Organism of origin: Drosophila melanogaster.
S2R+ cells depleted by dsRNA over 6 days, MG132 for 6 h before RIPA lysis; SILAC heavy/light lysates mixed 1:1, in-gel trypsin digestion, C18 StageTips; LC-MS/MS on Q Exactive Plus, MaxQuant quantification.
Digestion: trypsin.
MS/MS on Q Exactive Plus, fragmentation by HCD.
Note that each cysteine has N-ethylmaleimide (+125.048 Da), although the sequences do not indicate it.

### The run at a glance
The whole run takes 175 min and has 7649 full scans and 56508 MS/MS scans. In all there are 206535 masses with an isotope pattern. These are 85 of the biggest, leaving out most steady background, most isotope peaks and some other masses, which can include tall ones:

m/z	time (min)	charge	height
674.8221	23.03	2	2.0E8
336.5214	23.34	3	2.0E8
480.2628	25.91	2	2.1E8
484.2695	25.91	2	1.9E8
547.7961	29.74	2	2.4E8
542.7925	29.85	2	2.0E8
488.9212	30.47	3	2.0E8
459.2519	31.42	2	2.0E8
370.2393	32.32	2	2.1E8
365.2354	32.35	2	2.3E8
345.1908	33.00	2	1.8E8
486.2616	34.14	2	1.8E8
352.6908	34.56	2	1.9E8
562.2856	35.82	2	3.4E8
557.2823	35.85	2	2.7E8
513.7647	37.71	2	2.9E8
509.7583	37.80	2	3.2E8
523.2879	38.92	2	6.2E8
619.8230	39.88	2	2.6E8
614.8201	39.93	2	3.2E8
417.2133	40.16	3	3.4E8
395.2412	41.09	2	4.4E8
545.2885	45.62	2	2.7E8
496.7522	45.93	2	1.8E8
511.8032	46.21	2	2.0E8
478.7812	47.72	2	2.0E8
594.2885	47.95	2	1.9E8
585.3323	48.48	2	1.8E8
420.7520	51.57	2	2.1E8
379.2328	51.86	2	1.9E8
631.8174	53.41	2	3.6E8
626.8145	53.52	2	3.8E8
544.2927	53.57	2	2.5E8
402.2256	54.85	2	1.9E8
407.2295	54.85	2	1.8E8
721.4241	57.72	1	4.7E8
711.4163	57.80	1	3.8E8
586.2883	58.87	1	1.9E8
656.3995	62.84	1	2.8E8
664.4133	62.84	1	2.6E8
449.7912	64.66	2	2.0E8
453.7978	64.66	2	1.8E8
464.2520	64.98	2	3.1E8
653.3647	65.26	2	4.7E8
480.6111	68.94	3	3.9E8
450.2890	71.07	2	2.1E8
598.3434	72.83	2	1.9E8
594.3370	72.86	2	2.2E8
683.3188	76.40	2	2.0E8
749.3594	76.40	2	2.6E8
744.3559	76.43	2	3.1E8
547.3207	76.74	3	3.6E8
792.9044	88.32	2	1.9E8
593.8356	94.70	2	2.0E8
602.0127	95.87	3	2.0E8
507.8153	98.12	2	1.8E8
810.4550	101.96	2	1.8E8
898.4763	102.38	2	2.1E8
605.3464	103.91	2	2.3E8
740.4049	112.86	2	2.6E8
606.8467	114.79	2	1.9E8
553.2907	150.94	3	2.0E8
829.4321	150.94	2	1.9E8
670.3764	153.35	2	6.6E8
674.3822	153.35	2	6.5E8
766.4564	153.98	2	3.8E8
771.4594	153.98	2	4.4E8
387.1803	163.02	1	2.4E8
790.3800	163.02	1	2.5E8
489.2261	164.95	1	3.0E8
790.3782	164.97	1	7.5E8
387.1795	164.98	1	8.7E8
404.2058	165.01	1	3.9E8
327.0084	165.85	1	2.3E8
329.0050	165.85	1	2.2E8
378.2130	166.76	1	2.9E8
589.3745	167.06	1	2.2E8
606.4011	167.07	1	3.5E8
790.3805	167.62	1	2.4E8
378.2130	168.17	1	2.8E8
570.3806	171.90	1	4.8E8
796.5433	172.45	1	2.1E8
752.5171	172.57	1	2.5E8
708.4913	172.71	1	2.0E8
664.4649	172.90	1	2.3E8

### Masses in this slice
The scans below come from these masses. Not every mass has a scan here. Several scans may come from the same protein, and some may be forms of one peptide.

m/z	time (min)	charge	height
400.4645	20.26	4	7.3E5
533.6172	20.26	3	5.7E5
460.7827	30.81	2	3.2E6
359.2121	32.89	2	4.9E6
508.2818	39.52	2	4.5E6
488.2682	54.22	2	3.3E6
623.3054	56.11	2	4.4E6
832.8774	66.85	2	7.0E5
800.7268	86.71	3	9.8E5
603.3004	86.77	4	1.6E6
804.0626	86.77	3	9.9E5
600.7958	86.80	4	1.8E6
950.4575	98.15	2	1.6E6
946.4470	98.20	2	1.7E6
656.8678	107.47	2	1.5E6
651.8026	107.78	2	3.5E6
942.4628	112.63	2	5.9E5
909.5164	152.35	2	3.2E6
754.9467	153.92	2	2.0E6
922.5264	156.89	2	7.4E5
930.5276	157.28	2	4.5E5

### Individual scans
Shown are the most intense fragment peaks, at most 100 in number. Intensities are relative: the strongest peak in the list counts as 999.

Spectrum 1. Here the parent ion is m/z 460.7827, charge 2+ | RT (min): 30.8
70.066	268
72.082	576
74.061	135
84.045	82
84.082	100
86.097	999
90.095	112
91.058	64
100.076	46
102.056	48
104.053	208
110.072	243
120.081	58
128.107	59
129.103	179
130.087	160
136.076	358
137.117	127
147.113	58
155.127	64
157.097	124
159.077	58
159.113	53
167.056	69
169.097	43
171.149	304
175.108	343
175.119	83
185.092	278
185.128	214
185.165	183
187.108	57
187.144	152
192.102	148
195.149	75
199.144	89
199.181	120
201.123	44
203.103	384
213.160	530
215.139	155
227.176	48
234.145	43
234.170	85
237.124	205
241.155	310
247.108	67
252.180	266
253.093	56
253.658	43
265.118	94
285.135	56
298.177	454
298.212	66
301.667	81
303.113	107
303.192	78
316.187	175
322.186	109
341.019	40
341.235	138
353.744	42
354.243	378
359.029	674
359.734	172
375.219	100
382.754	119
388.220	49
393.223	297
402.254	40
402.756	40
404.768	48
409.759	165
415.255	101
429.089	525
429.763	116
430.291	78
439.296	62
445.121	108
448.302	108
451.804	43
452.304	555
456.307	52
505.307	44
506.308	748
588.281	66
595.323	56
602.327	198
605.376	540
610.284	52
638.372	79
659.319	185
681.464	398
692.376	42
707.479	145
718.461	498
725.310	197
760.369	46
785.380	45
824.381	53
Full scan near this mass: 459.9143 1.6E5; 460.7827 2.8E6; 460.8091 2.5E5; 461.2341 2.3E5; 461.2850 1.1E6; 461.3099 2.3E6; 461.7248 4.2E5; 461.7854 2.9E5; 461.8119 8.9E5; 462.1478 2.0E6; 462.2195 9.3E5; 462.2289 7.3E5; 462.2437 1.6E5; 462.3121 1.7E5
Peptide call: TTLVIAHR(+10) (secure)
From: Mitochondrial potassium channel ATP-binding subunit (Dmel\CG1824, Q9VYL5)
Explained peaks: immonium V = 72.082, a1+ = 74.061, immonium L/I = 86.097, immonium H = 110.072, a2+ = 175.108, b2-H2O+ = 185.092, y1+ = 185.128, b2+ = 203.103, y4++ = 253.658, b3-H2O+ = 298.177, y5++ = 303.192, b3+ = 316.187, y2+ = 322.186, y6++ = 359.734, y3+ = 393.223, b4+ = 415.255, y4+ = 506.308, y5+ = 605.376, y6+ = 718.461

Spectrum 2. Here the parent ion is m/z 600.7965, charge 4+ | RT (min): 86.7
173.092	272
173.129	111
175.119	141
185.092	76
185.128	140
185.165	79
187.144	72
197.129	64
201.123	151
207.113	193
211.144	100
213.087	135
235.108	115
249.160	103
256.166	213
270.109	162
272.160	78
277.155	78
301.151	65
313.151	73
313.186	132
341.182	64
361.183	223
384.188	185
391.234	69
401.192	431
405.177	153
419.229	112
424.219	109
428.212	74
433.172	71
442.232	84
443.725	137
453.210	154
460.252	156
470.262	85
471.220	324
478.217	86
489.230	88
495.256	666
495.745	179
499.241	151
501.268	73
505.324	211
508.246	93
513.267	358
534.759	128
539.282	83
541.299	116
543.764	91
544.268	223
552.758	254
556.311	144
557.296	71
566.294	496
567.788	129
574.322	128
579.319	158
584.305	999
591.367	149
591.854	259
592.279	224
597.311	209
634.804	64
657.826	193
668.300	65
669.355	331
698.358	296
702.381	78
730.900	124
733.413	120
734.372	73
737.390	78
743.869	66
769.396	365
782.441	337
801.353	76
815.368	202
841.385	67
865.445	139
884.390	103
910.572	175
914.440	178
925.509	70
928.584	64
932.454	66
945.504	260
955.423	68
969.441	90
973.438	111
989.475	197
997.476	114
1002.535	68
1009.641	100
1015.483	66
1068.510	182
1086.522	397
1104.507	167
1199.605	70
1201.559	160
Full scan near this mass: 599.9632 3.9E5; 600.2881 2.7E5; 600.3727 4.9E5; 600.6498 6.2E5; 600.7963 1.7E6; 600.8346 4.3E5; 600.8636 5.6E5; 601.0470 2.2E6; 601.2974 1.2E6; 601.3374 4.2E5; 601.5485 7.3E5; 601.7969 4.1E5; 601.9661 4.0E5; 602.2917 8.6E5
Peptide call: LSQSHDFVTALPDGYATHVGER (secure)
From: Mitochondrial potassium channel ATP-binding subunit (Dmel\CG1824, Q9VYL5)
Explained peaks: a2+ = 173.129, y1+ = 175.119, b2+ = 201.123, int. PDG = 270.109, int. VTA = 272.160, y3+ = 361.183, y11+++ = 401.192, int. FVTA = 419.229, int. PDGY = 433.172, y4+ = 460.252, b9-H2O++ = 499.241, b9++ = 508.246, b10-H2O++ = 534.759, b10++ = 543.764, y10++ = 552.758, y11-H2O++ = 592.279, y5+ = 597.311, y12++ = 657.826, b6+ = 668.300, y6+ = 698.358, y14++ = 743.869, y7+ = 769.396, b7+ = 815.368, b8+ = 914.440, y8+ = 932.454, y9+ = 989.475, b9-H2O+ = 997.476, b9+ = 1015.483, b10-H2O+ = 1068.510, b10+ = 1086.522, y10+ = 1104.507, b11+ = 1199.605, y11+ = 1201.559

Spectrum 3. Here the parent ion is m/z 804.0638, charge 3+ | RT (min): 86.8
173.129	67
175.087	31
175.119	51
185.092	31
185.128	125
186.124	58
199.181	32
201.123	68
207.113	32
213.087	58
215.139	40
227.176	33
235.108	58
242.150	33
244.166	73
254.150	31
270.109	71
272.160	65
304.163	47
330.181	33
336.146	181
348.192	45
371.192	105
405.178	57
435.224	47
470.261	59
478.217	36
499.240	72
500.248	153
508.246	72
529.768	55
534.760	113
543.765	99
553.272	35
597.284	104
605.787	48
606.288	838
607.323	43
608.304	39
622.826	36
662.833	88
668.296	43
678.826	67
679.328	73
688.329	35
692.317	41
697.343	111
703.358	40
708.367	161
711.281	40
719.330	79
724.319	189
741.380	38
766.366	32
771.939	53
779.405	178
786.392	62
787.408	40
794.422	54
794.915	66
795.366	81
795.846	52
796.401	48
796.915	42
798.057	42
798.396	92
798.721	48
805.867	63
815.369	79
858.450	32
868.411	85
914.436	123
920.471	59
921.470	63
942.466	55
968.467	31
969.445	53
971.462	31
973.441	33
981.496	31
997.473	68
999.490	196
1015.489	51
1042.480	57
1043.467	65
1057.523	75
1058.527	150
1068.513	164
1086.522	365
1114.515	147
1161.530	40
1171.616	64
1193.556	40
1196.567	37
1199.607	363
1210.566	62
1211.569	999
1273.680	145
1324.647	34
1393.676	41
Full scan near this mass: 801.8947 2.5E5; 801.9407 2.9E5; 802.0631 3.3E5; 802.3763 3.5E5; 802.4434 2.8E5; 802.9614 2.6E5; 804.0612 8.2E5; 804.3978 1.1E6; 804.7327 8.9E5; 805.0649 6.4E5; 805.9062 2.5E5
Relative to scan 2, this peptide measures about 10.01 Da heavier. The peaks in common include scan 2's b6+, b7+, b8+, b9+, b9++, b10+, b10++ and b11+. Shifted by that mass: that scan's y1+ to 185.128, y3+ to 371.192, y4+ to 470.261, y5+ to 607.323, y6+ to 708.367.
Peptide call: LSQSHDFVTALPDGYATHVGER(+10) (secure)
From: Mitochondrial potassium channel ATP-binding subunit (Dmel\CG1824, Q9VYL5)
Explained peaks: a2+ = 173.129, int. PD-CO = 185.092, y1+ = 185.128, b2+ = 201.123, int. YA-CO = 207.113, int. PD = 213.087, int. YA = 235.108, int. VTA-H2O = 254.150, int. PDG = 270.109, int. VTA = 272.160, y5++ = 304.163, int. FVT-H2O = 330.181, int. FVT = 348.192, y3+ = 371.192, y4+ = 470.261, b9-H2O++ = 499.240, y9++ = 500.248, b9++ = 508.246, b10-H2O++ = 534.760, b10++ = 543.765, b5+ = 553.272, y11-H2O++ = 597.284, y11++ = 606.288, y5+ = 607.323, y12++ = 662.833, b6+ = 668.296, b13-H2O++ = 697.343, y6+ = 708.367, y21+++ = 766.366, y7+ = 779.405, p-H2O+++ = 798.057, p-H2O+++ iso1 = 798.396, b7+ = 815.369, b8+ = 914.436, y8+ = 942.466, b9-H2O+ = 997.473, y9+ = 999.490, b9+ = 1015.489, a10+ = 1058.527, b10-H2O+ = 1068.513, b10+ = 1086.522, y10+ = 1114.515, a11+ = 1171.616, y11-H2O+ = 1193.556, b11+ = 1199.607, y11+ = 1211.569, y12+ = 1324.647, b13-H2O+ = 1393.676

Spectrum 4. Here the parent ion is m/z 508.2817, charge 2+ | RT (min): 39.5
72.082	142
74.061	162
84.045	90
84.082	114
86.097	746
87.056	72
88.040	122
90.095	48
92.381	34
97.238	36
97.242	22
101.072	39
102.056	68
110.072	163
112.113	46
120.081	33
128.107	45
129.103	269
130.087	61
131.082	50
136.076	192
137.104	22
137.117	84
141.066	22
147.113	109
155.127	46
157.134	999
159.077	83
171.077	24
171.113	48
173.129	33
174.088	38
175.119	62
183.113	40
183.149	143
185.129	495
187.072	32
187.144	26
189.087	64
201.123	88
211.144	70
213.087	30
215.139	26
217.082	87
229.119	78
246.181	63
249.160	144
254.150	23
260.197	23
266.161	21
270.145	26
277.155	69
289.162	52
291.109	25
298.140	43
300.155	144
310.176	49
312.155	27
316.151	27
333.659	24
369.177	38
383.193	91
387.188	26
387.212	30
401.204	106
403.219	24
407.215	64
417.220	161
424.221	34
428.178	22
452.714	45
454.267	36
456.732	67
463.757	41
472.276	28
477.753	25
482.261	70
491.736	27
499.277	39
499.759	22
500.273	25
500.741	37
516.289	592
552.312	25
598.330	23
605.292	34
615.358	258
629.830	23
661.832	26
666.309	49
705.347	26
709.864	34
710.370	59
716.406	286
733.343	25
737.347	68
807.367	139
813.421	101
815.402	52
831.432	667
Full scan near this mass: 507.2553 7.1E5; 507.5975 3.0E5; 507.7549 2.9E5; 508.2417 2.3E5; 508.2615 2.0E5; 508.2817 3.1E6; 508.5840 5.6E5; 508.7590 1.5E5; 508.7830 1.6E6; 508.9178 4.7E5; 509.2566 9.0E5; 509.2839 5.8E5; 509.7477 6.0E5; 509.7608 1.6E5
Peptide call: ALDTVVQNR (secure)
From: Mitochondrial potassium channel ATP-binding subunit (Dmel\CG1824, Q9VYL5)
Explained peaks: immonium V = 72.082, immonium T = 74.061, immonium Q-NH3 = 84.045, immonium L/I = 86.097, immonium N = 87.056, immonium D = 88.040, immonium Q = 101.072, a2+ = 157.134, int. TV-CO = 173.129, y1+ = 175.119, int. TV-H2O = 183.113, b2+ = 185.129, int. DT-CO = 189.087, int. TV = 201.123, int. DT = 217.082, int. LD = 229.119, y2+ = 289.162, int. DTV-H2O = 298.140, b3+ = 300.155, int. DTV = 316.151, b4-H2O+ = 383.193, b4+ = 401.204, y7-H2O++ = 407.215, y3+ = 417.220, y8-H2O++ = 463.757, a5+ = 472.276, b5-H2O+ = 482.261, p-H2O++ = 499.277, b5+ = 500.273, y4+ = 516.289, y5-NH3+ = 598.330, y5+ = 615.358, b7-NH3+ = 710.370, y6+ = 716.406, y7-H2O+ = 813.421, y7+ = 831.432

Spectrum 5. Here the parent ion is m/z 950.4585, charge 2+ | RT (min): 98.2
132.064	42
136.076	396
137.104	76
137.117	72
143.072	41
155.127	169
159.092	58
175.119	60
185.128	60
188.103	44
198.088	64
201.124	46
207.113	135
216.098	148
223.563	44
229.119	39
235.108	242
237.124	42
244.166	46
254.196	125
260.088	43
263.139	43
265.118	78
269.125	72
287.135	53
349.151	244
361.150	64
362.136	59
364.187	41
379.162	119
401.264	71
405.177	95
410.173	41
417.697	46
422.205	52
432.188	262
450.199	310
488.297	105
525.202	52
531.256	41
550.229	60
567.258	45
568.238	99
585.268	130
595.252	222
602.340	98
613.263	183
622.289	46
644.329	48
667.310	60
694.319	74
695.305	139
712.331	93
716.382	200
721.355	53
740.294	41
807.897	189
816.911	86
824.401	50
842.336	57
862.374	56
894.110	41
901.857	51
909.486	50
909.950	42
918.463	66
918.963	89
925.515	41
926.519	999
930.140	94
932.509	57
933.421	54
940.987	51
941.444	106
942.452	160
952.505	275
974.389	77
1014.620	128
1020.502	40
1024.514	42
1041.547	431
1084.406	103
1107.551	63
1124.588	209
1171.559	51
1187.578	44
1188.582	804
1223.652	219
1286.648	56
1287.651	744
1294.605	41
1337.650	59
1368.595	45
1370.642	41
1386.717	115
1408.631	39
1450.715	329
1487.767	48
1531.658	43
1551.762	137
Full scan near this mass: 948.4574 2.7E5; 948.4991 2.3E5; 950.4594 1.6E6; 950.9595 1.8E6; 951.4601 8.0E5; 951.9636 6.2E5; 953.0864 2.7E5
Peptide call: YANTYVM(ox)DPINNSFVK(+8) (secure)
From: Mitochondrial potassium channel ATP-binding subunit (Dmel\CG1824, Q9VYL5)
Explained peaks: immonium Y = 136.076, y1-H2O+ = 137.117, y1+ = 155.127, int. NT-CO = 188.103, int. NT-H2O = 198.088, a2+ = 207.113, int. NT = 216.098, b2+ = 235.108, int. TY-CO = 237.124, y2+ = 254.196, int. YV = 263.139, int. TY = 265.118, int. ANT-H2O = 269.125, int. ANT = 287.135, b3+ = 349.151, int. NTY-H2O = 361.150, int. VM(ox)D = 362.136, int. TYV = 364.187, int. NTY = 379.162, y3+ = 401.264, int. YVM(ox) = 410.173, a4+ = 422.205, b4-H2O+ = 432.188, b4+ = 450.199, y4+ = 488.297, int. YVM(ox)D = 525.202, a5+ = 585.268, b5-H2O+ = 595.252, y5+ = 602.340, b5+ = 613.263, y11++ = 644.329, b6-H2O+ = 694.319, b6-NH3+ = 695.305, b6+ = 712.331, y6+ = 716.382, y14-H2O++ = 824.401, b7-NH3+ = 842.336, y8-NH3+ = 909.486, p-CH4SO++ = 918.463, p-CH4SO++ iso1 = 918.963, y8+ = 926.519, p-H2O++ = 941.444, b8+ = 974.389, y9-NH3+ = 1024.514, y9+ = 1041.547, y10-CH4SO+ = 1124.588, y10-NH3+ = 1171.559, y10+ = 1188.582, y11-CH4SO+ = 1223.652, y11+ = 1287.651, y12-CH4SO+ = 1386.717, y12+ = 1450.715, y13-CH4SO+ = 1487.767, y13+ = 1551.762

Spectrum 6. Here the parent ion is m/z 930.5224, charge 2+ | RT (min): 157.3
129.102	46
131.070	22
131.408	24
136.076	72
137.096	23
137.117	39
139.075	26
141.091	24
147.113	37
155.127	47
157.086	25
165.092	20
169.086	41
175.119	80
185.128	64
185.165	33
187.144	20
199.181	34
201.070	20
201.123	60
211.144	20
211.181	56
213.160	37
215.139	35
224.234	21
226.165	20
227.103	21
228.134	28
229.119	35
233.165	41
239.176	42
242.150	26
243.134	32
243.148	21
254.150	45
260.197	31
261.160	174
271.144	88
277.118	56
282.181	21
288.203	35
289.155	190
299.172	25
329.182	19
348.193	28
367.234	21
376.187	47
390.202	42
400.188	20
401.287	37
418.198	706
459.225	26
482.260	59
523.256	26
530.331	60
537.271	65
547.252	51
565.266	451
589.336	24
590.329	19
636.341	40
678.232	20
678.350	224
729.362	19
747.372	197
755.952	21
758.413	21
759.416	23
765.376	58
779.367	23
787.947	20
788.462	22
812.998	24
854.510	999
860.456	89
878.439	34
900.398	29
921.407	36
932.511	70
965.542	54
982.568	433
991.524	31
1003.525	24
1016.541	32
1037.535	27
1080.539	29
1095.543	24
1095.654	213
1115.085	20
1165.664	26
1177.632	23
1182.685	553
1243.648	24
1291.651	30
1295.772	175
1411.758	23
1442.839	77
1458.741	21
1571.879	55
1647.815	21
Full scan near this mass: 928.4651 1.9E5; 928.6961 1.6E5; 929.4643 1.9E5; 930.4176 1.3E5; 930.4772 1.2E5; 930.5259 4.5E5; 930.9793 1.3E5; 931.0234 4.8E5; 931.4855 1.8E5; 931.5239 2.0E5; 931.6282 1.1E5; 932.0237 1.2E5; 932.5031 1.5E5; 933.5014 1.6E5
Peptide call: (ac)-VFEFLSLQPQVELLR (probable)
From: Mitochondrial potassium channel ATP-binding subunit (Dmel\CG1824, Q9VYL5)
Explained peaks: y1+ = 175.119, int. LS = 201.123, int. EL-CO = 215.139, int. QV = 228.134, int. VE = 229.119, int. LQ = 242.150, int. EL = 243.134, a2+ = 261.160, b2-H2O+ = 271.144, int. FE = 277.118, y2+ = 288.203, b2+ = 289.155, int. SLQ = 329.182, int. FLS = 348.193, a3+ = 390.202, b3-H2O+ = 400.188, y3+ = 401.287, b3+ = 418.198, y4+ = 530.331, a4+ = 537.271, b4-H2O+ = 547.252, b4+ = 565.266, b5+ = 678.350, b6-H2O+ = 747.372, b6+ = 765.376, y7+ = 854.510, b7-H2O+ = 860.456, y8-NH3+ = 965.542, y8+ = 982.568, y9+ = 1095.654, y10-NH3+ = 1165.664, y10+ = 1182.685, y11+ = 1295.772, y12+ = 1442.839, y13+ = 1571.879

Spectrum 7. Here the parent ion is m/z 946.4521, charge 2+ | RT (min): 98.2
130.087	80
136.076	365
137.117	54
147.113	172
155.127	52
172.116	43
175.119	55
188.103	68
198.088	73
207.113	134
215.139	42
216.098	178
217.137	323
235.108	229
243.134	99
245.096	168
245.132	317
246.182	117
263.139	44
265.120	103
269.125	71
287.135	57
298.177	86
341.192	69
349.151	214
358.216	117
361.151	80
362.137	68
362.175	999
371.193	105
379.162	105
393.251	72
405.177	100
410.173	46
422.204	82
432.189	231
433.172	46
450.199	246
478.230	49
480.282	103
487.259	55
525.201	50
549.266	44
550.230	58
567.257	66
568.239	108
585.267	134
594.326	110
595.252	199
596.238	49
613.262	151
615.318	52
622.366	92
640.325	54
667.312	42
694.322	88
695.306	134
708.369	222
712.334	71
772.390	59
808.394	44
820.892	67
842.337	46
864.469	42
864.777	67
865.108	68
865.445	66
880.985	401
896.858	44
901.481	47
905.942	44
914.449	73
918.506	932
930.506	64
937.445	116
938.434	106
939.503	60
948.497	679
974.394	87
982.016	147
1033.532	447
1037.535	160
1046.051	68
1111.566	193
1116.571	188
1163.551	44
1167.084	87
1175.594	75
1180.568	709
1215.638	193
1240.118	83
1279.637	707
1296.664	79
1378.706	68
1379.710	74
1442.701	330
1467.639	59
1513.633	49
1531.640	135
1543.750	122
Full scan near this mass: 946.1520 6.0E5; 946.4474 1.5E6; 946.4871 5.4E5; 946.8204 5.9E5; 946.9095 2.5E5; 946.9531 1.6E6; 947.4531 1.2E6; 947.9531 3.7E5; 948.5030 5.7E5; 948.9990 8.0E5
Compared with scan 5, the neutral mass is about 8.01 Da lighter. Shared peaks include scan 5's b2+, b3+, b4+, b5+, b6+ and b8+. Shifted by that mass: scan 5's y1+ to 147.113, y2+ to 246.182, y3+ to 393.251, y4+ to 480.282, y5+ to 594.326.
Peptide call: YANTYVM(ox)DPINNSFVK (secure)
From: Mitochondrial potassium channel ATP-binding subunit (Dmel\CG1824, Q9VYL5)
Explained peaks: y1-NH3+ = 130.087, immonium Y = 136.076, y1+ = 147.113, int. NT-CO = 188.103, int. NT-H2O = 198.088, a2+ = 207.113, int. NT = 216.098, b2+ = 235.108, y2+ = 246.182, int. YV = 263.139, int. TY = 265.120, int. ANT-H2O = 269.125, int. ANT = 287.135, b3+ = 349.151, int. NTY-H2O = 361.151, int. VM(ox)D = 362.137, int. NTY = 379.162, y3+ = 393.251, int. YVM(ox) = 410.173, a4+ = 422.204, b4-H2O+ = 432.189, b4-NH3+ = 433.172, b4+ = 450.199, int. NTYV = 478.230, y4+ = 480.282, int. YVM(ox)D = 525.201, a5+ = 585.267, y5+ = 594.326, b5-H2O+ = 595.252, b5-NH3+ = 596.238, b5+ = 613.262, y11++ = 640.325, b6-H2O+ = 694.322, b6-NH3+ = 695.306, y6+ = 708.369, b6+ = 712.334, y14-NH3++ = 820.892, b7-NH3+ = 842.337, y8-NH3+ = 901.481, p-CH4SO++ = 914.449, y8+ = 918.506, p-H2O++ = 937.445, b8+ = 974.394, y9+ = 1033.532, y10-CH4SO+ = 1116.571, y10-NH3+ = 1163.551, y10+ = 1180.568, y11-CH4SO+ = 1215.638, y11+ = 1279.637, y12-CH4SO+ = 1378.706, y12-CH4SO+ iso1 = 1379.710, y12+ = 1442.701, y13+ = 1543.750

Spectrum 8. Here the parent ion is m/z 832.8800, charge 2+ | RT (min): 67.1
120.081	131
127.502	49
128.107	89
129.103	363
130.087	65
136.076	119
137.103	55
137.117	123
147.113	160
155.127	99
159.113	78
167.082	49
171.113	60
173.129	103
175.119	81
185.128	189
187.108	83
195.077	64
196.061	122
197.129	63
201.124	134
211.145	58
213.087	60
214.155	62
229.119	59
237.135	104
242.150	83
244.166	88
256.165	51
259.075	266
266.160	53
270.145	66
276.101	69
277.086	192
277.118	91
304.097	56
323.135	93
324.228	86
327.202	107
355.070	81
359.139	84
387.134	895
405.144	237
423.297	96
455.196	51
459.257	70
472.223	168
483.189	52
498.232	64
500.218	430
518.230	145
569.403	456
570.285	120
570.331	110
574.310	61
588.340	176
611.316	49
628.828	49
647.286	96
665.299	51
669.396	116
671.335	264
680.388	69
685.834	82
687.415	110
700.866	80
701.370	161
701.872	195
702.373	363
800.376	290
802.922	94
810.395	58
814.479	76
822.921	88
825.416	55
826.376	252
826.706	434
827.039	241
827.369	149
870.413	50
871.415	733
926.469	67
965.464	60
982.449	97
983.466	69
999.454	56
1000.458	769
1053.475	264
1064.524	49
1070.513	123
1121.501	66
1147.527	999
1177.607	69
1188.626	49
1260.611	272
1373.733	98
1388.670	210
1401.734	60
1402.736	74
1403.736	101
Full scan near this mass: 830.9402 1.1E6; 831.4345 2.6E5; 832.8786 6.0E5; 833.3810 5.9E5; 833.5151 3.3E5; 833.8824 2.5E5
Peptide call: EM(ox)QLFEAETNEAAR(+10) (secure)
From: Mitochondrial potassium channel ATP-binding subunit (Dmel\CG1824, Q9VYL5)
Explained peaks: immonium F = 120.081, y1+ = 185.128, b2-CH4SO+ = 213.087, int. QL-CO = 214.155, int. QL = 242.150, y2+ = 256.165, b2-H2O+ = 259.075, int. M(ox)Q = 276.101, b2+ = 277.086, int. FE = 277.118, y3+ = 327.202, b3-H2O+ = 387.134, b3+ = 405.144, b4-H2O+ = 500.218, b4+ = 518.230, y5+ = 570.285, b5-H2O+ = 647.286, b5+ = 665.299, y6+ = 671.335, y12-H2O++ = 685.834, y7+ = 800.376, y8+ = 871.415, y9-H2O+ = 982.449, y9+ = 1000.458, y10+ = 1147.527, y11+ = 1260.611, y12+ = 1388.670

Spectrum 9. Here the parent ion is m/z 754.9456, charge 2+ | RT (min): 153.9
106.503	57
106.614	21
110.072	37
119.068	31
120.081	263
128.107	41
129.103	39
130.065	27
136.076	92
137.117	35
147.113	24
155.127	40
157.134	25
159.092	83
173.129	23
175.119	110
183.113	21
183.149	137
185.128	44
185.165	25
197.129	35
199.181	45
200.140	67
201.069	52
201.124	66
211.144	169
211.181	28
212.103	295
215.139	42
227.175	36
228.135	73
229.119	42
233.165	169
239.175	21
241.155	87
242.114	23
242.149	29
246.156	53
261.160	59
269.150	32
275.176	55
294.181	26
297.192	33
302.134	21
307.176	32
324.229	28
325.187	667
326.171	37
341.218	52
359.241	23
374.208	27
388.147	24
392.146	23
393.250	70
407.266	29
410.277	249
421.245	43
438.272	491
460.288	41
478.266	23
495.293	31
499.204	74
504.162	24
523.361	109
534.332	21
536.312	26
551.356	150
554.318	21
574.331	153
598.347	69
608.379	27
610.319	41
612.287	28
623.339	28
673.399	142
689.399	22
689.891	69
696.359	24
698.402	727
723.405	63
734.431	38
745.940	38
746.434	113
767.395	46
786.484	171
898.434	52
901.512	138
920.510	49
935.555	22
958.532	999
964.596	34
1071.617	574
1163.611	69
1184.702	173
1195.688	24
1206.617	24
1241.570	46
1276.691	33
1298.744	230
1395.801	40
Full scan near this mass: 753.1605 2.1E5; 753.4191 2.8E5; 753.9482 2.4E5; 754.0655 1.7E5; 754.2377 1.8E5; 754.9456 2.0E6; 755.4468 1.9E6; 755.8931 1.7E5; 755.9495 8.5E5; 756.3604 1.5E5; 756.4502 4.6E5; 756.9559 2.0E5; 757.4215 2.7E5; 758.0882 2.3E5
Peptide call: IPNLLGDLVNTLAR (secure)
From: Mitochondrial potassium channel ATP-binding subunit (Dmel\CG1824, Q9VYL5)
Explained peaks: int. LA-CO = 157.134, y1+ = 175.119, a2+ = 183.149, int. LA = 185.128, int. TL-H2O = 197.129, int. LL-CO = 199.181, int. NL-CO = 200.140, int. DL-CO = 201.124, b2+ = 211.144, int. PN = 212.103, int. TL = 215.139, int. LL = 227.175, int. NL = 228.135, int. DL = 229.119, y2+ = 246.156, a3+ = 297.192, b3-H2O+ = 307.176, b3+ = 325.187, int. NLL = 341.218, y3+ = 359.241, a4+ = 410.277, b4-NH3+ = 421.245, b4+ = 438.272, y4+ = 460.288, int. PNLLG = 495.293, a5+ = 523.361, b5-NH3+ = 534.332, y10++ = 536.312, b5+ = 551.356, y5+ = 574.331, b6+ = 608.379, int. PNLLGD = 610.319, y6+ = 673.399, y13-H2O++ = 689.399, y13-NH3++ = 689.891, y13++ = 698.402, b7+ = 723.405, p-H2O++ = 745.940, p-NH3++ = 746.434, y7+ = 786.484, y8+ = 901.512, b9+ = 935.555, y9+ = 958.532, y10+ = 1071.617, y11+ = 1184.702, y12+ = 1298.744, y13+ = 1395.801

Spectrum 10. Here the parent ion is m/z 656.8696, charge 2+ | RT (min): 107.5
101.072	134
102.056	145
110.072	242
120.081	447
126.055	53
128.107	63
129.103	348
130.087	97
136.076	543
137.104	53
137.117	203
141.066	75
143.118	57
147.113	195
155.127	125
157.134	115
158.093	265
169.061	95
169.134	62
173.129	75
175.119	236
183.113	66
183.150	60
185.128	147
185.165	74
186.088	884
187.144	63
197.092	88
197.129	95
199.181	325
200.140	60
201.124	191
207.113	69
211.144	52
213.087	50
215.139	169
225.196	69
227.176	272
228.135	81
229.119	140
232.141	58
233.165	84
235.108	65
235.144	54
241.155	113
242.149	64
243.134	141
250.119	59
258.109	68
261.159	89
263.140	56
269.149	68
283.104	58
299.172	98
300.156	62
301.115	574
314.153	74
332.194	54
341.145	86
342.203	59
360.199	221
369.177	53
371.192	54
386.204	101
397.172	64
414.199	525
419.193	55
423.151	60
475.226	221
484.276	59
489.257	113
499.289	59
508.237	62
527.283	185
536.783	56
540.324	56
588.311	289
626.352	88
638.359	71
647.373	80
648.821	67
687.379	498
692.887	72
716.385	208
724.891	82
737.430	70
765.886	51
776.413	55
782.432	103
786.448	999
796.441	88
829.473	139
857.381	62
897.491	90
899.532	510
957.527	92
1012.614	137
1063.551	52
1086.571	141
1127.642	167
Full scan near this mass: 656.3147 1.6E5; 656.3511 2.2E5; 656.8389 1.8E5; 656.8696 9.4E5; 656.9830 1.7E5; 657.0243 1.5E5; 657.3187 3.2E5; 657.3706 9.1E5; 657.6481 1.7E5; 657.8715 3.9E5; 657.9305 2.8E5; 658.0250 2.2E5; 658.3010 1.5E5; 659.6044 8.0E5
Peptide call: NADLIVVLDQGR (secure)
From: Mitochondrial potassium channel ATP-binding subunit (Dmel\CG1824, Q9VYL5)
Explained peaks: immonium Q = 101.072, a2+ = 158.093, b2-NH3+ = 169.061, y1+ = 175.119, b2+ = 186.088, int. LI-CO = 199.181, int. DL-CO = 201.124, int. LI = 227.176, int. DL = 229.119, y2+ = 232.141, b3-H2O+ = 283.104, int. ADL = 300.156, b3+ = 301.115, int. DLI = 342.203, y3+ = 360.199, a4+ = 386.204, b4-NH3+ = 397.172, b4+ = 414.199, y4+ = 475.226, a5+ = 499.289, b5+ = 527.283, y5+ = 588.311, b6+ = 626.352, y6+ = 687.379, y7+ = 786.448, y8+ = 899.532, y9+ = 1012.614, y10+ = 1127.642

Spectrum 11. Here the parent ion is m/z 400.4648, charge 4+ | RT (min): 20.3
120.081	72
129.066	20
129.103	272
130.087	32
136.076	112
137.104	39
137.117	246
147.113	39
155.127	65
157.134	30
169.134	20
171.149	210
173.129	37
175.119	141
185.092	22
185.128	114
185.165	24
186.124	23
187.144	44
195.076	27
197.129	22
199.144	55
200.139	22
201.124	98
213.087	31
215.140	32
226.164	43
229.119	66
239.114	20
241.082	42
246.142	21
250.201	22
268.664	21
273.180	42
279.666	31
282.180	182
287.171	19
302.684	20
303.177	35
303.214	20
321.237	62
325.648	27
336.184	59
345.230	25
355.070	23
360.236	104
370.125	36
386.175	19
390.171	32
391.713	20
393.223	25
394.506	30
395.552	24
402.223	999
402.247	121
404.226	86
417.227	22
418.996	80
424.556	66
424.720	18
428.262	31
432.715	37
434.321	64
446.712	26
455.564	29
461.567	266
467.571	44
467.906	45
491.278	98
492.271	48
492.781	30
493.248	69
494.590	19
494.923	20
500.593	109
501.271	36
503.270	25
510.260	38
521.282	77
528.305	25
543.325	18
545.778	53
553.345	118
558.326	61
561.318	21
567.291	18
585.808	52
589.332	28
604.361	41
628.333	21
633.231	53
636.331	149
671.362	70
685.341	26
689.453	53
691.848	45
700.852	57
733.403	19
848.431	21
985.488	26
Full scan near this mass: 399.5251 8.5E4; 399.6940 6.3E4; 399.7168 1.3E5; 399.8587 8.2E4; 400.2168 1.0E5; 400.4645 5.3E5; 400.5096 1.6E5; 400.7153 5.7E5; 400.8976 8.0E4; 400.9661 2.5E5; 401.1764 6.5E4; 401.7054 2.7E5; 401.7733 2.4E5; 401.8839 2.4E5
Peptide call: VVETGKHDELMGKR (secure)
From: Mitochondrial potassium channel ATP-binding subunit (Dmel\CG1824, Q9VYL5)
Explained peaks: a2+ = 171.149, y1+ = 175.119, b2+ = 199.144, y4++ = 246.142, int. TGK = 287.171, y5++ = 302.684, y2+ = 303.214, y3+ = 360.236, y11+++ = 424.556, y7++ = 424.720, y12+++ = 467.571, y12+++ iso1 = 467.906, y4+ = 491.278, y8++ = 493.248, y13+++ = 500.593, b10-H2O++ = 545.778, y10++ = 585.808, y5+ = 604.361, y11++ = 636.331, y12-H2O++ = 691.848, y12++ = 700.852, y6+ = 733.403, y7+ = 848.431, y8+ = 985.488

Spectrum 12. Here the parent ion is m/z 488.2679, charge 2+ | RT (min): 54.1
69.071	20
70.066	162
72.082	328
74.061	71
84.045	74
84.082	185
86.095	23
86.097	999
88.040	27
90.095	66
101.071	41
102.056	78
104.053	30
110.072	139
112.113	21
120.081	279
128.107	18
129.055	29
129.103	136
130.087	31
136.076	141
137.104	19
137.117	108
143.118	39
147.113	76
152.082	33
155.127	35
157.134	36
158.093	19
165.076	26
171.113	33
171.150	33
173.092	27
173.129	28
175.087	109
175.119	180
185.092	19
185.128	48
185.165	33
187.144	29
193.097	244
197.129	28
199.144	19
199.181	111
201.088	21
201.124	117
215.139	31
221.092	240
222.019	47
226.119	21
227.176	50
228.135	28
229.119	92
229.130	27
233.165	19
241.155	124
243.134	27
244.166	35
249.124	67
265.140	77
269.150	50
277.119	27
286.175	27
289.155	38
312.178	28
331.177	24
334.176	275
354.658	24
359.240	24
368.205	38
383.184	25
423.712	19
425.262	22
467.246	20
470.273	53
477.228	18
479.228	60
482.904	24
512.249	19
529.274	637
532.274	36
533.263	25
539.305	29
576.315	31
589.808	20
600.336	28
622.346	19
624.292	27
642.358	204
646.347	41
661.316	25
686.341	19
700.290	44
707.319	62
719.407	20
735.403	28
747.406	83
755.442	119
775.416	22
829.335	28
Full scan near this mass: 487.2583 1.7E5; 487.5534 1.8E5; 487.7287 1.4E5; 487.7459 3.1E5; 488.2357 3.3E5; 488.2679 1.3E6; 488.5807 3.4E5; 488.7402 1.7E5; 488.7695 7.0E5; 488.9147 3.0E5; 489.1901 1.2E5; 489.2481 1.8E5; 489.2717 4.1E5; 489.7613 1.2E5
Peptide call: GYIIPQER (outside chance)
From: Mitochondrial potassium channel ATP-binding subunit (Dmel\CG1824, Q9VYL5), if the peptide is right
Explained peaks: immonium P = 70.066, immonium E-H2O = 84.045, immonium L/I = 86.097, immonium Q = 101.071, immonium E = 102.056, immonium Y = 136.076, y1-NH3+ = 158.093, y1+ = 175.119, a2+ = 193.097, int. II-CO = 199.181, b2+ = 221.092, int. PQ = 226.119, int. II = 227.176, y4++ = 265.140, b3+ = 334.176, y4-NH3+ = 512.249, y4+ = 529.274, y5+ = 642.358, y6+ = 755.442

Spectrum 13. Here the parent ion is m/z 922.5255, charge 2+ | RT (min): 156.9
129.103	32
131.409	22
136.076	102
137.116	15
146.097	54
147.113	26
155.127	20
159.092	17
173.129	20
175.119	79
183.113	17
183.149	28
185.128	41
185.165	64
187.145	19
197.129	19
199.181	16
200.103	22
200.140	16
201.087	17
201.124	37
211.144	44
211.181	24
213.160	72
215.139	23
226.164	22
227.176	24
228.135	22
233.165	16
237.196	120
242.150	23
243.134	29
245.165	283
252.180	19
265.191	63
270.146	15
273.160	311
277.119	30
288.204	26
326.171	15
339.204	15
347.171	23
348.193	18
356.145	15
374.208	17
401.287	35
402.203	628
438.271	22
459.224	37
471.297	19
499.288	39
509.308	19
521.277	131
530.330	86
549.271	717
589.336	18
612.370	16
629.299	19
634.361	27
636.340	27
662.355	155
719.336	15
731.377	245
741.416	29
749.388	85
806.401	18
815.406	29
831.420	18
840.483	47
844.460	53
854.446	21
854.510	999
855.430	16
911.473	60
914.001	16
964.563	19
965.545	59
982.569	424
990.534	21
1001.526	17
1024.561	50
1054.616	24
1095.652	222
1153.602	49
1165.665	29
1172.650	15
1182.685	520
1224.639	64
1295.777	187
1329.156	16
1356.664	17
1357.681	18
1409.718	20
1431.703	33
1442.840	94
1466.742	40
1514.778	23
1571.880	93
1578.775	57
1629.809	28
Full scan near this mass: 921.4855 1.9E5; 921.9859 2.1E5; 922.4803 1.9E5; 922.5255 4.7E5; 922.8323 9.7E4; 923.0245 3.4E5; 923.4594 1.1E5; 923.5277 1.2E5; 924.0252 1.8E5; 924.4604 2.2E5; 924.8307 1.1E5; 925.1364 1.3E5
Relative to scan 6, this peptide measures about 15.99 Da lighter. Recurring here: that scan's y4+, y7+, y8+, y9+, y10+, y11+, y12+ and y13+. Moved by the same mass: that scan's b2+ to 273.160, b3+ to 402.203, b4+ to 549.271, b5+ to 662.355, b6+ to 749.388.
Peptide call: (+26)-VFEFLSLQPQVELLR (probable)
From: Mitochondrial potassium channel ATP-binding subunit (Dmel\CG1824, Q9VYL5)
Explained peaks: int. LS-CO = 173.129, y1+ = 175.119, int. LS-H2O = 183.113, int. LL-CO = 199.181, int. QV-CO = 200.140, int. LS = 201.124, int. EL-CO = 215.139, int. LL = 227.176, int. QV = 228.135, int. LQ = 242.150, int. EL = 243.134, a2+ = 245.165, b2+ = 273.160, int. FE = 277.119, y2+ = 288.204, int. LQP = 339.204, int. FLS = 348.193, a3+ = 374.208, y3+ = 401.287, b3+ = 402.203, a4+ = 521.277, y4+ = 530.330, b4+ = 549.271, y5-NH3+ = 612.370, a5+ = 634.361, b5+ = 662.355, b6-H2O+ = 731.377, b6+ = 749.388, b7-H2O+ = 844.460, y7+ = 854.510, p-NH3++ = 914.001, y8-H2O+ = 964.563, y8-NH3+ = 965.545, y8+ = 982.569, b8+ = 990.534, y9+ = 1095.652, y10-NH3+ = 1165.665, y10+ = 1182.685, y11+ = 1295.777, y12+ = 1442.840, y13+ = 1571.880

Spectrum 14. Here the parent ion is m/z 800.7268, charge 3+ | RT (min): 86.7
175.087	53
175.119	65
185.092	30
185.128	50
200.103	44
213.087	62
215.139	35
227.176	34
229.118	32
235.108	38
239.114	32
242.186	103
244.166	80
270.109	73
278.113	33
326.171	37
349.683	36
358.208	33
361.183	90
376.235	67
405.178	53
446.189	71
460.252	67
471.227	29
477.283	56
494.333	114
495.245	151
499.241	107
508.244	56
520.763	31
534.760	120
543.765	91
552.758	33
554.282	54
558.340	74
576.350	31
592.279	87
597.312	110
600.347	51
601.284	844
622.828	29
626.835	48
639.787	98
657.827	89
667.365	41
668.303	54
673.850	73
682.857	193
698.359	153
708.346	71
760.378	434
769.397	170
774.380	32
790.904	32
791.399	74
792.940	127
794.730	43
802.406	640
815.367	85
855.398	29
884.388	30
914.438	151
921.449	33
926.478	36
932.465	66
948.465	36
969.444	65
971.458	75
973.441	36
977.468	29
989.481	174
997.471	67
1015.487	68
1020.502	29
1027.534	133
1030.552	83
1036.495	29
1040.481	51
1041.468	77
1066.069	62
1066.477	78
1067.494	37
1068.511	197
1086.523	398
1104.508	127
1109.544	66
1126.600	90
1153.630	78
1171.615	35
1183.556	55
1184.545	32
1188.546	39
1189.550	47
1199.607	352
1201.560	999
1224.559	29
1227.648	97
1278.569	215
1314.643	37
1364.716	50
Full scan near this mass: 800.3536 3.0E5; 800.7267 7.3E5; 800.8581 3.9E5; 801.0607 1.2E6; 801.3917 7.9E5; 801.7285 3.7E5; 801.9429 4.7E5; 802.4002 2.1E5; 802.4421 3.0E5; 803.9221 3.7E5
Same neutral mass as scan 2, in a different charge state and at about the same time. Shared peaks include scan 2's y6+, y7+, y8+, y9+, y10+, y10++, y11+ and y12++.
Peptide call: LSQSHDFVTALPDGYATHVGER (secure)
From: Mitochondrial potassium channel ATP-binding subunit (Dmel\CG1824, Q9VYL5)
Explained peaks: y1+ = 175.119, int. PD-CO = 185.092, int. AL = 185.128, int. PD = 213.087, int. YA = 235.108, int. TH = 239.114, int. PDG = 270.109, int. LPD = 326.171, y6++ = 349.683, y3+ = 361.183, y4+ = 460.252, y9++ = 495.245, b9-H2O++ = 499.241, b9++ = 508.244, b10-H2O++ = 534.760, b10++ = 543.765, y10++ = 552.758, y11-H2O++ = 592.279, y5+ = 597.312, y11++ = 601.284, y12++ = 657.827, b6+ = 668.303, y6+ = 698.359, y7+ = 769.397, b7+ = 815.367, b8+ = 914.438, y8+ = 932.465, y9+ = 989.481, b9-H2O+ = 997.471, b9+ = 1015.487, b19++ = 1020.502, y19++ = 1036.495, b10-H2O+ = 1068.511, b10+ = 1086.523, y10+ = 1104.508, a11+ = 1171.615, y11-H2O+ = 1183.556, y11-NH3+ = 1184.545, b11+ = 1199.607, y11+ = 1201.560, y12+ = 1314.643

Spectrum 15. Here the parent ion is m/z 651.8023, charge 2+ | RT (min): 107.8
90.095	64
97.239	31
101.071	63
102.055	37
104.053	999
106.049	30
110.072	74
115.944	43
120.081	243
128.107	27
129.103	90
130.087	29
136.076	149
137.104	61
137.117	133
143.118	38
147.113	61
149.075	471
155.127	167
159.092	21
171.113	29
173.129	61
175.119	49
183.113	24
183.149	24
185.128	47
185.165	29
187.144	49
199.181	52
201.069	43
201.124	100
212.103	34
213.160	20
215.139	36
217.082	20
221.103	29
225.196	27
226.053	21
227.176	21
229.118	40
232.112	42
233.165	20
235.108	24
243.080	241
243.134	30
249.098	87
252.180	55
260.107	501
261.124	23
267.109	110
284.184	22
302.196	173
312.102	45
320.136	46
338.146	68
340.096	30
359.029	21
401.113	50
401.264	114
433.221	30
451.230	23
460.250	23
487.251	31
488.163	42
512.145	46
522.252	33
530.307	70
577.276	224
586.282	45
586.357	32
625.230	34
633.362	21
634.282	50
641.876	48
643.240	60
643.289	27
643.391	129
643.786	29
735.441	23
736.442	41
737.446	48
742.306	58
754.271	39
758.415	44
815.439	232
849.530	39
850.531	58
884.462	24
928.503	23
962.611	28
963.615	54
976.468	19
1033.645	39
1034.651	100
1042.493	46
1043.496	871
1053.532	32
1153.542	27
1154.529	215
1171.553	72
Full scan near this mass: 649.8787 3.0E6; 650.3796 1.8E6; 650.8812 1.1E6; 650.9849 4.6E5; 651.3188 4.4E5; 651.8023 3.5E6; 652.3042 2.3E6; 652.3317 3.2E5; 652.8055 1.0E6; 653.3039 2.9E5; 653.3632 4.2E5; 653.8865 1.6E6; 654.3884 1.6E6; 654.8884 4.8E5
Peptide call: not identified

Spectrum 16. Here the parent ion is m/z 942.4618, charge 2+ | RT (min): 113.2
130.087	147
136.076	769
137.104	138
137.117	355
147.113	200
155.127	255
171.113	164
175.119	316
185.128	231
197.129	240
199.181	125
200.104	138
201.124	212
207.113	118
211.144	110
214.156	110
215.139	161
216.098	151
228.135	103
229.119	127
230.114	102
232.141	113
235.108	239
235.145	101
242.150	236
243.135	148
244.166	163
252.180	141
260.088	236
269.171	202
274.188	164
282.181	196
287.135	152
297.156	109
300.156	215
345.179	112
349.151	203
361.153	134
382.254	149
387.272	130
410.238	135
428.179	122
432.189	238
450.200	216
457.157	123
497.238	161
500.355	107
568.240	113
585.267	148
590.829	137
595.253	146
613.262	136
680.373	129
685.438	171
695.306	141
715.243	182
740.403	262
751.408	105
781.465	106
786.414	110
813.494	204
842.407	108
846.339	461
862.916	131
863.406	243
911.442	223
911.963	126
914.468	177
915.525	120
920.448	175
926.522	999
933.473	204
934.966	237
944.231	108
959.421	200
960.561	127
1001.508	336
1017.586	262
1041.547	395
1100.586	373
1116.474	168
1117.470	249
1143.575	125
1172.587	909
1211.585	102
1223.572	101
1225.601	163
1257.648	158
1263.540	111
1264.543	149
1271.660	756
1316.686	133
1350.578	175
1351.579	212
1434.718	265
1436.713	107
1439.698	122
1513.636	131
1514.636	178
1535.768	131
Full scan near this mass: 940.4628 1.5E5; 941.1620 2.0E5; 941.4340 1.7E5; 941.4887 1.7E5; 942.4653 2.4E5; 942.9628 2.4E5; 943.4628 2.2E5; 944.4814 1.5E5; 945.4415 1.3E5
Compared with scan 5, the neutral mass is about 15.99 Da lighter. Shared peaks include scan 5's b2+, b3+, b4+, b5+, y1+, y8+ and y9+. Moved by the same mass: scan 5's y10+ to 1172.587, y11+ to 1271.660, y12+ to 1434.718, y13+ to 1535.768.
Peptide call: YANTYVMDPINNSFVK(+8) (secure)
From: Mitochondrial potassium channel ATP-binding subunit (Dmel\CG1824, Q9VYL5)
Explained peaks: immonium Y = 136.076, y1-H2O+ = 137.117, y1+ = 155.127, a2+ = 207.113, b2+ = 235.108, int. ANT = 287.135, b3+ = 349.151, b4-H2O+ = 432.189, b4+ = 450.200, a5+ = 585.267, b5-H2O+ = 595.253, b5+ = 613.262, b6-NH3+ = 695.306, y8+ = 926.522, y9+ = 1041.547, y10+ = 1172.587, y11+ = 1271.660, y12+ = 1434.718, y13+ = 1535.768

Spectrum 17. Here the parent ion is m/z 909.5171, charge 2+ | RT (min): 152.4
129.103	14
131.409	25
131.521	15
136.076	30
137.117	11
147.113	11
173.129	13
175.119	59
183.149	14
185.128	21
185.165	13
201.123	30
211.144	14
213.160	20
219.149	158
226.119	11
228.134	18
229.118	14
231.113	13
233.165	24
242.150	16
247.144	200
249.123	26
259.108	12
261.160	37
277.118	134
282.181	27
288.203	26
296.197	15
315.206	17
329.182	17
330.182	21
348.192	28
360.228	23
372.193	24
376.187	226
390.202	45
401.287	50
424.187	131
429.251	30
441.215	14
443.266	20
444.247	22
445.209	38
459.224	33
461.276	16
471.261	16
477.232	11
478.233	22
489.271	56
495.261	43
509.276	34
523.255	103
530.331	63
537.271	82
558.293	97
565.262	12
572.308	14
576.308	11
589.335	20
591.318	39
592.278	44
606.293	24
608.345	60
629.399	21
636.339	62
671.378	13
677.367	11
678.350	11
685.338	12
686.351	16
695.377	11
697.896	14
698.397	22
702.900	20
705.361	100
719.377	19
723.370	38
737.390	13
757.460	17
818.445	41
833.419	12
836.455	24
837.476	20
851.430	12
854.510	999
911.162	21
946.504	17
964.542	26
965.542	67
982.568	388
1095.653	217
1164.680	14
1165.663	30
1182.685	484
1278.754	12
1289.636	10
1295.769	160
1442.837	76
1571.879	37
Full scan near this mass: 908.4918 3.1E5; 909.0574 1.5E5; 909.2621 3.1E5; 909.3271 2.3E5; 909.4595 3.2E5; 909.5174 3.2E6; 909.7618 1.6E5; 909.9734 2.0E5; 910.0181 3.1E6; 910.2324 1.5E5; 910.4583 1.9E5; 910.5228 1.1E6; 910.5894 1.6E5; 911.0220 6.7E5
Relative to scan 13, the neutral mass is about 26.02 Da lighter. Recurring here: scan 13's y4+, y7+, y8+, y9+, y10+, y11+, y12+ and y13+. Moved by the same mass: scan 13's b2+ to 247.144, b3+ to 376.187, b4+ to 523.255, b5+ to 636.339, b6+ to 723.370.
Peptide call: VFEFLSLQPQVELLR (secure)
From: Mitochondrial potassium channel ATP-binding subunit (Dmel\CG1824, Q9VYL5)
Explained peaks: int. LS-CO = 173.129, y1+ = 175.119, int. LS = 201.123, a2+ = 219.149, int. QP = 226.119, int. QV = 228.134, int. VE = 229.118, int. FL-CO = 233.165, int. LQ = 242.150, b2+ = 247.144, int. FE-CO = 249.123, int. FE-H2O = 259.108, int. FL = 261.160, int. FE = 277.118, y2+ = 288.203, int. SLQ = 329.182, a3+ = 348.192, int. EFL-H2O = 372.193, b3+ = 376.187, int. EFL = 390.202, y3+ = 401.287, int. FEF = 424.187, int. FLSL = 461.276, int. EFLS = 477.232, a4+ = 495.261, b4+ = 523.255, y4+ = 530.331, int. FEFL = 537.271, a5+ = 608.345, y5+ = 629.399, b5+ = 636.339, a6+ = 695.377, b6-H2O+ = 705.361, b6+ = 723.370, y6+ = 757.460, b7-H2O+ = 818.445, b7+ = 836.455, y7-NH3+ = 837.476, y7+ = 854.510, b8-H2O+ = 946.504, y8-NH3+ = 965.542, y8+ = 982.568, y9+ = 1095.653, y10-H2O+ = 1164.680, y10-NH3+ = 1165.663, y10+ = 1182.685, y11-NH3+ = 1278.754, y11+ = 1295.769, y12+ = 1442.837, y13+ = 1571.879

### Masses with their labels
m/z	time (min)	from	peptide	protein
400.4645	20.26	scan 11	VVETGKHDELMGKR	Mitochondrial potassium channel ATP-binding subunit (Q9VYL5)
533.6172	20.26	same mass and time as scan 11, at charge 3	VVETGKHDELMGKR	Mitochondrial potassium channel ATP-binding subunit (Q9VYL5)
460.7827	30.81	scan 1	TTLVIAHR(+10)	Mitochondrial potassium channel ATP-binding subunit (Q9VYL5)
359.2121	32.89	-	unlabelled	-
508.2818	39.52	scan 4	ALDTVVQNR	Mitochondrial potassium channel ATP-binding subunit (Q9VYL5)
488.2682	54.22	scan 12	GYIIPQER (only a guess)	Mitochondrial potassium channel ATP-binding subunit (Q9VYL5), if the peptide is right
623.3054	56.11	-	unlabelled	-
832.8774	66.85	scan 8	EM(ox)QLFEAETNEAAR(+10)	Mitochondrial potassium channel ATP-binding subunit (Q9VYL5)
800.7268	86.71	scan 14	LSQSHDFVTALPDGYATHVGER	Mitochondrial potassium channel ATP-binding subunit (Q9VYL5)
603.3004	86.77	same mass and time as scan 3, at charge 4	LSQSHDFVTALPDGYATHVGER(+10)	Mitochondrial potassium channel ATP-binding subunit (Q9VYL5)
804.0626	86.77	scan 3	LSQSHDFVTALPDGYATHVGER(+10)	Mitochondrial potassium channel ATP-binding subunit (Q9VYL5)
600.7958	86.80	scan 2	LSQSHDFVTALPDGYATHVGER	Mitochondrial potassium channel ATP-binding subunit (Q9VYL5)
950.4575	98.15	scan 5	YANTYVM(ox)DPINNSFVK(+8)	Mitochondrial potassium channel ATP-binding subunit (Q9VYL5)
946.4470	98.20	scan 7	YANTYVM(ox)DPINNSFVK	Mitochondrial potassium channel ATP-binding subunit (Q9VYL5)
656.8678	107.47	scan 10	NADLIVVLDQGR	Mitochondrial potassium channel ATP-binding subunit (Q9VYL5)
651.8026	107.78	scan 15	unlabelled	-
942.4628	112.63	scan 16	YANTYVMDPINNSFVK(+8)	Mitochondrial potassium channel ATP-binding subunit (Q9VYL5)
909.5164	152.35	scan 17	VFEFLSLQPQVELLR	Mitochondrial potassium channel ATP-binding subunit (Q9VYL5)
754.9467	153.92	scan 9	IPNLLGDLVNTLAR	Mitochondrial potassium channel ATP-binding subunit (Q9VYL5)
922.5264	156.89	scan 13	(+26)-VFEFLSLQPQVELLR	Mitochondrial potassium channel ATP-binding subunit (Q9VYL5)
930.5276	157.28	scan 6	(ac)-VFEFLSLQPQVELLR	Mitochondrial potassium channel ATP-binding subunit (Q9VYL5)

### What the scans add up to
- Scans 1, 2, 3, 4, 5, 6, 7, 8, 9, 10, 11, 13, 14, 16 and 17: 9 peptides of Mitochondrial potassium channel ATP-binding subunit (Dmel\CG1824, Q9VYL5). These scans cover residues 150-179, 343-356, 435-449, 577-598, 643-659 and 665-690 of its 761 residues. Scan 12 may belong here too.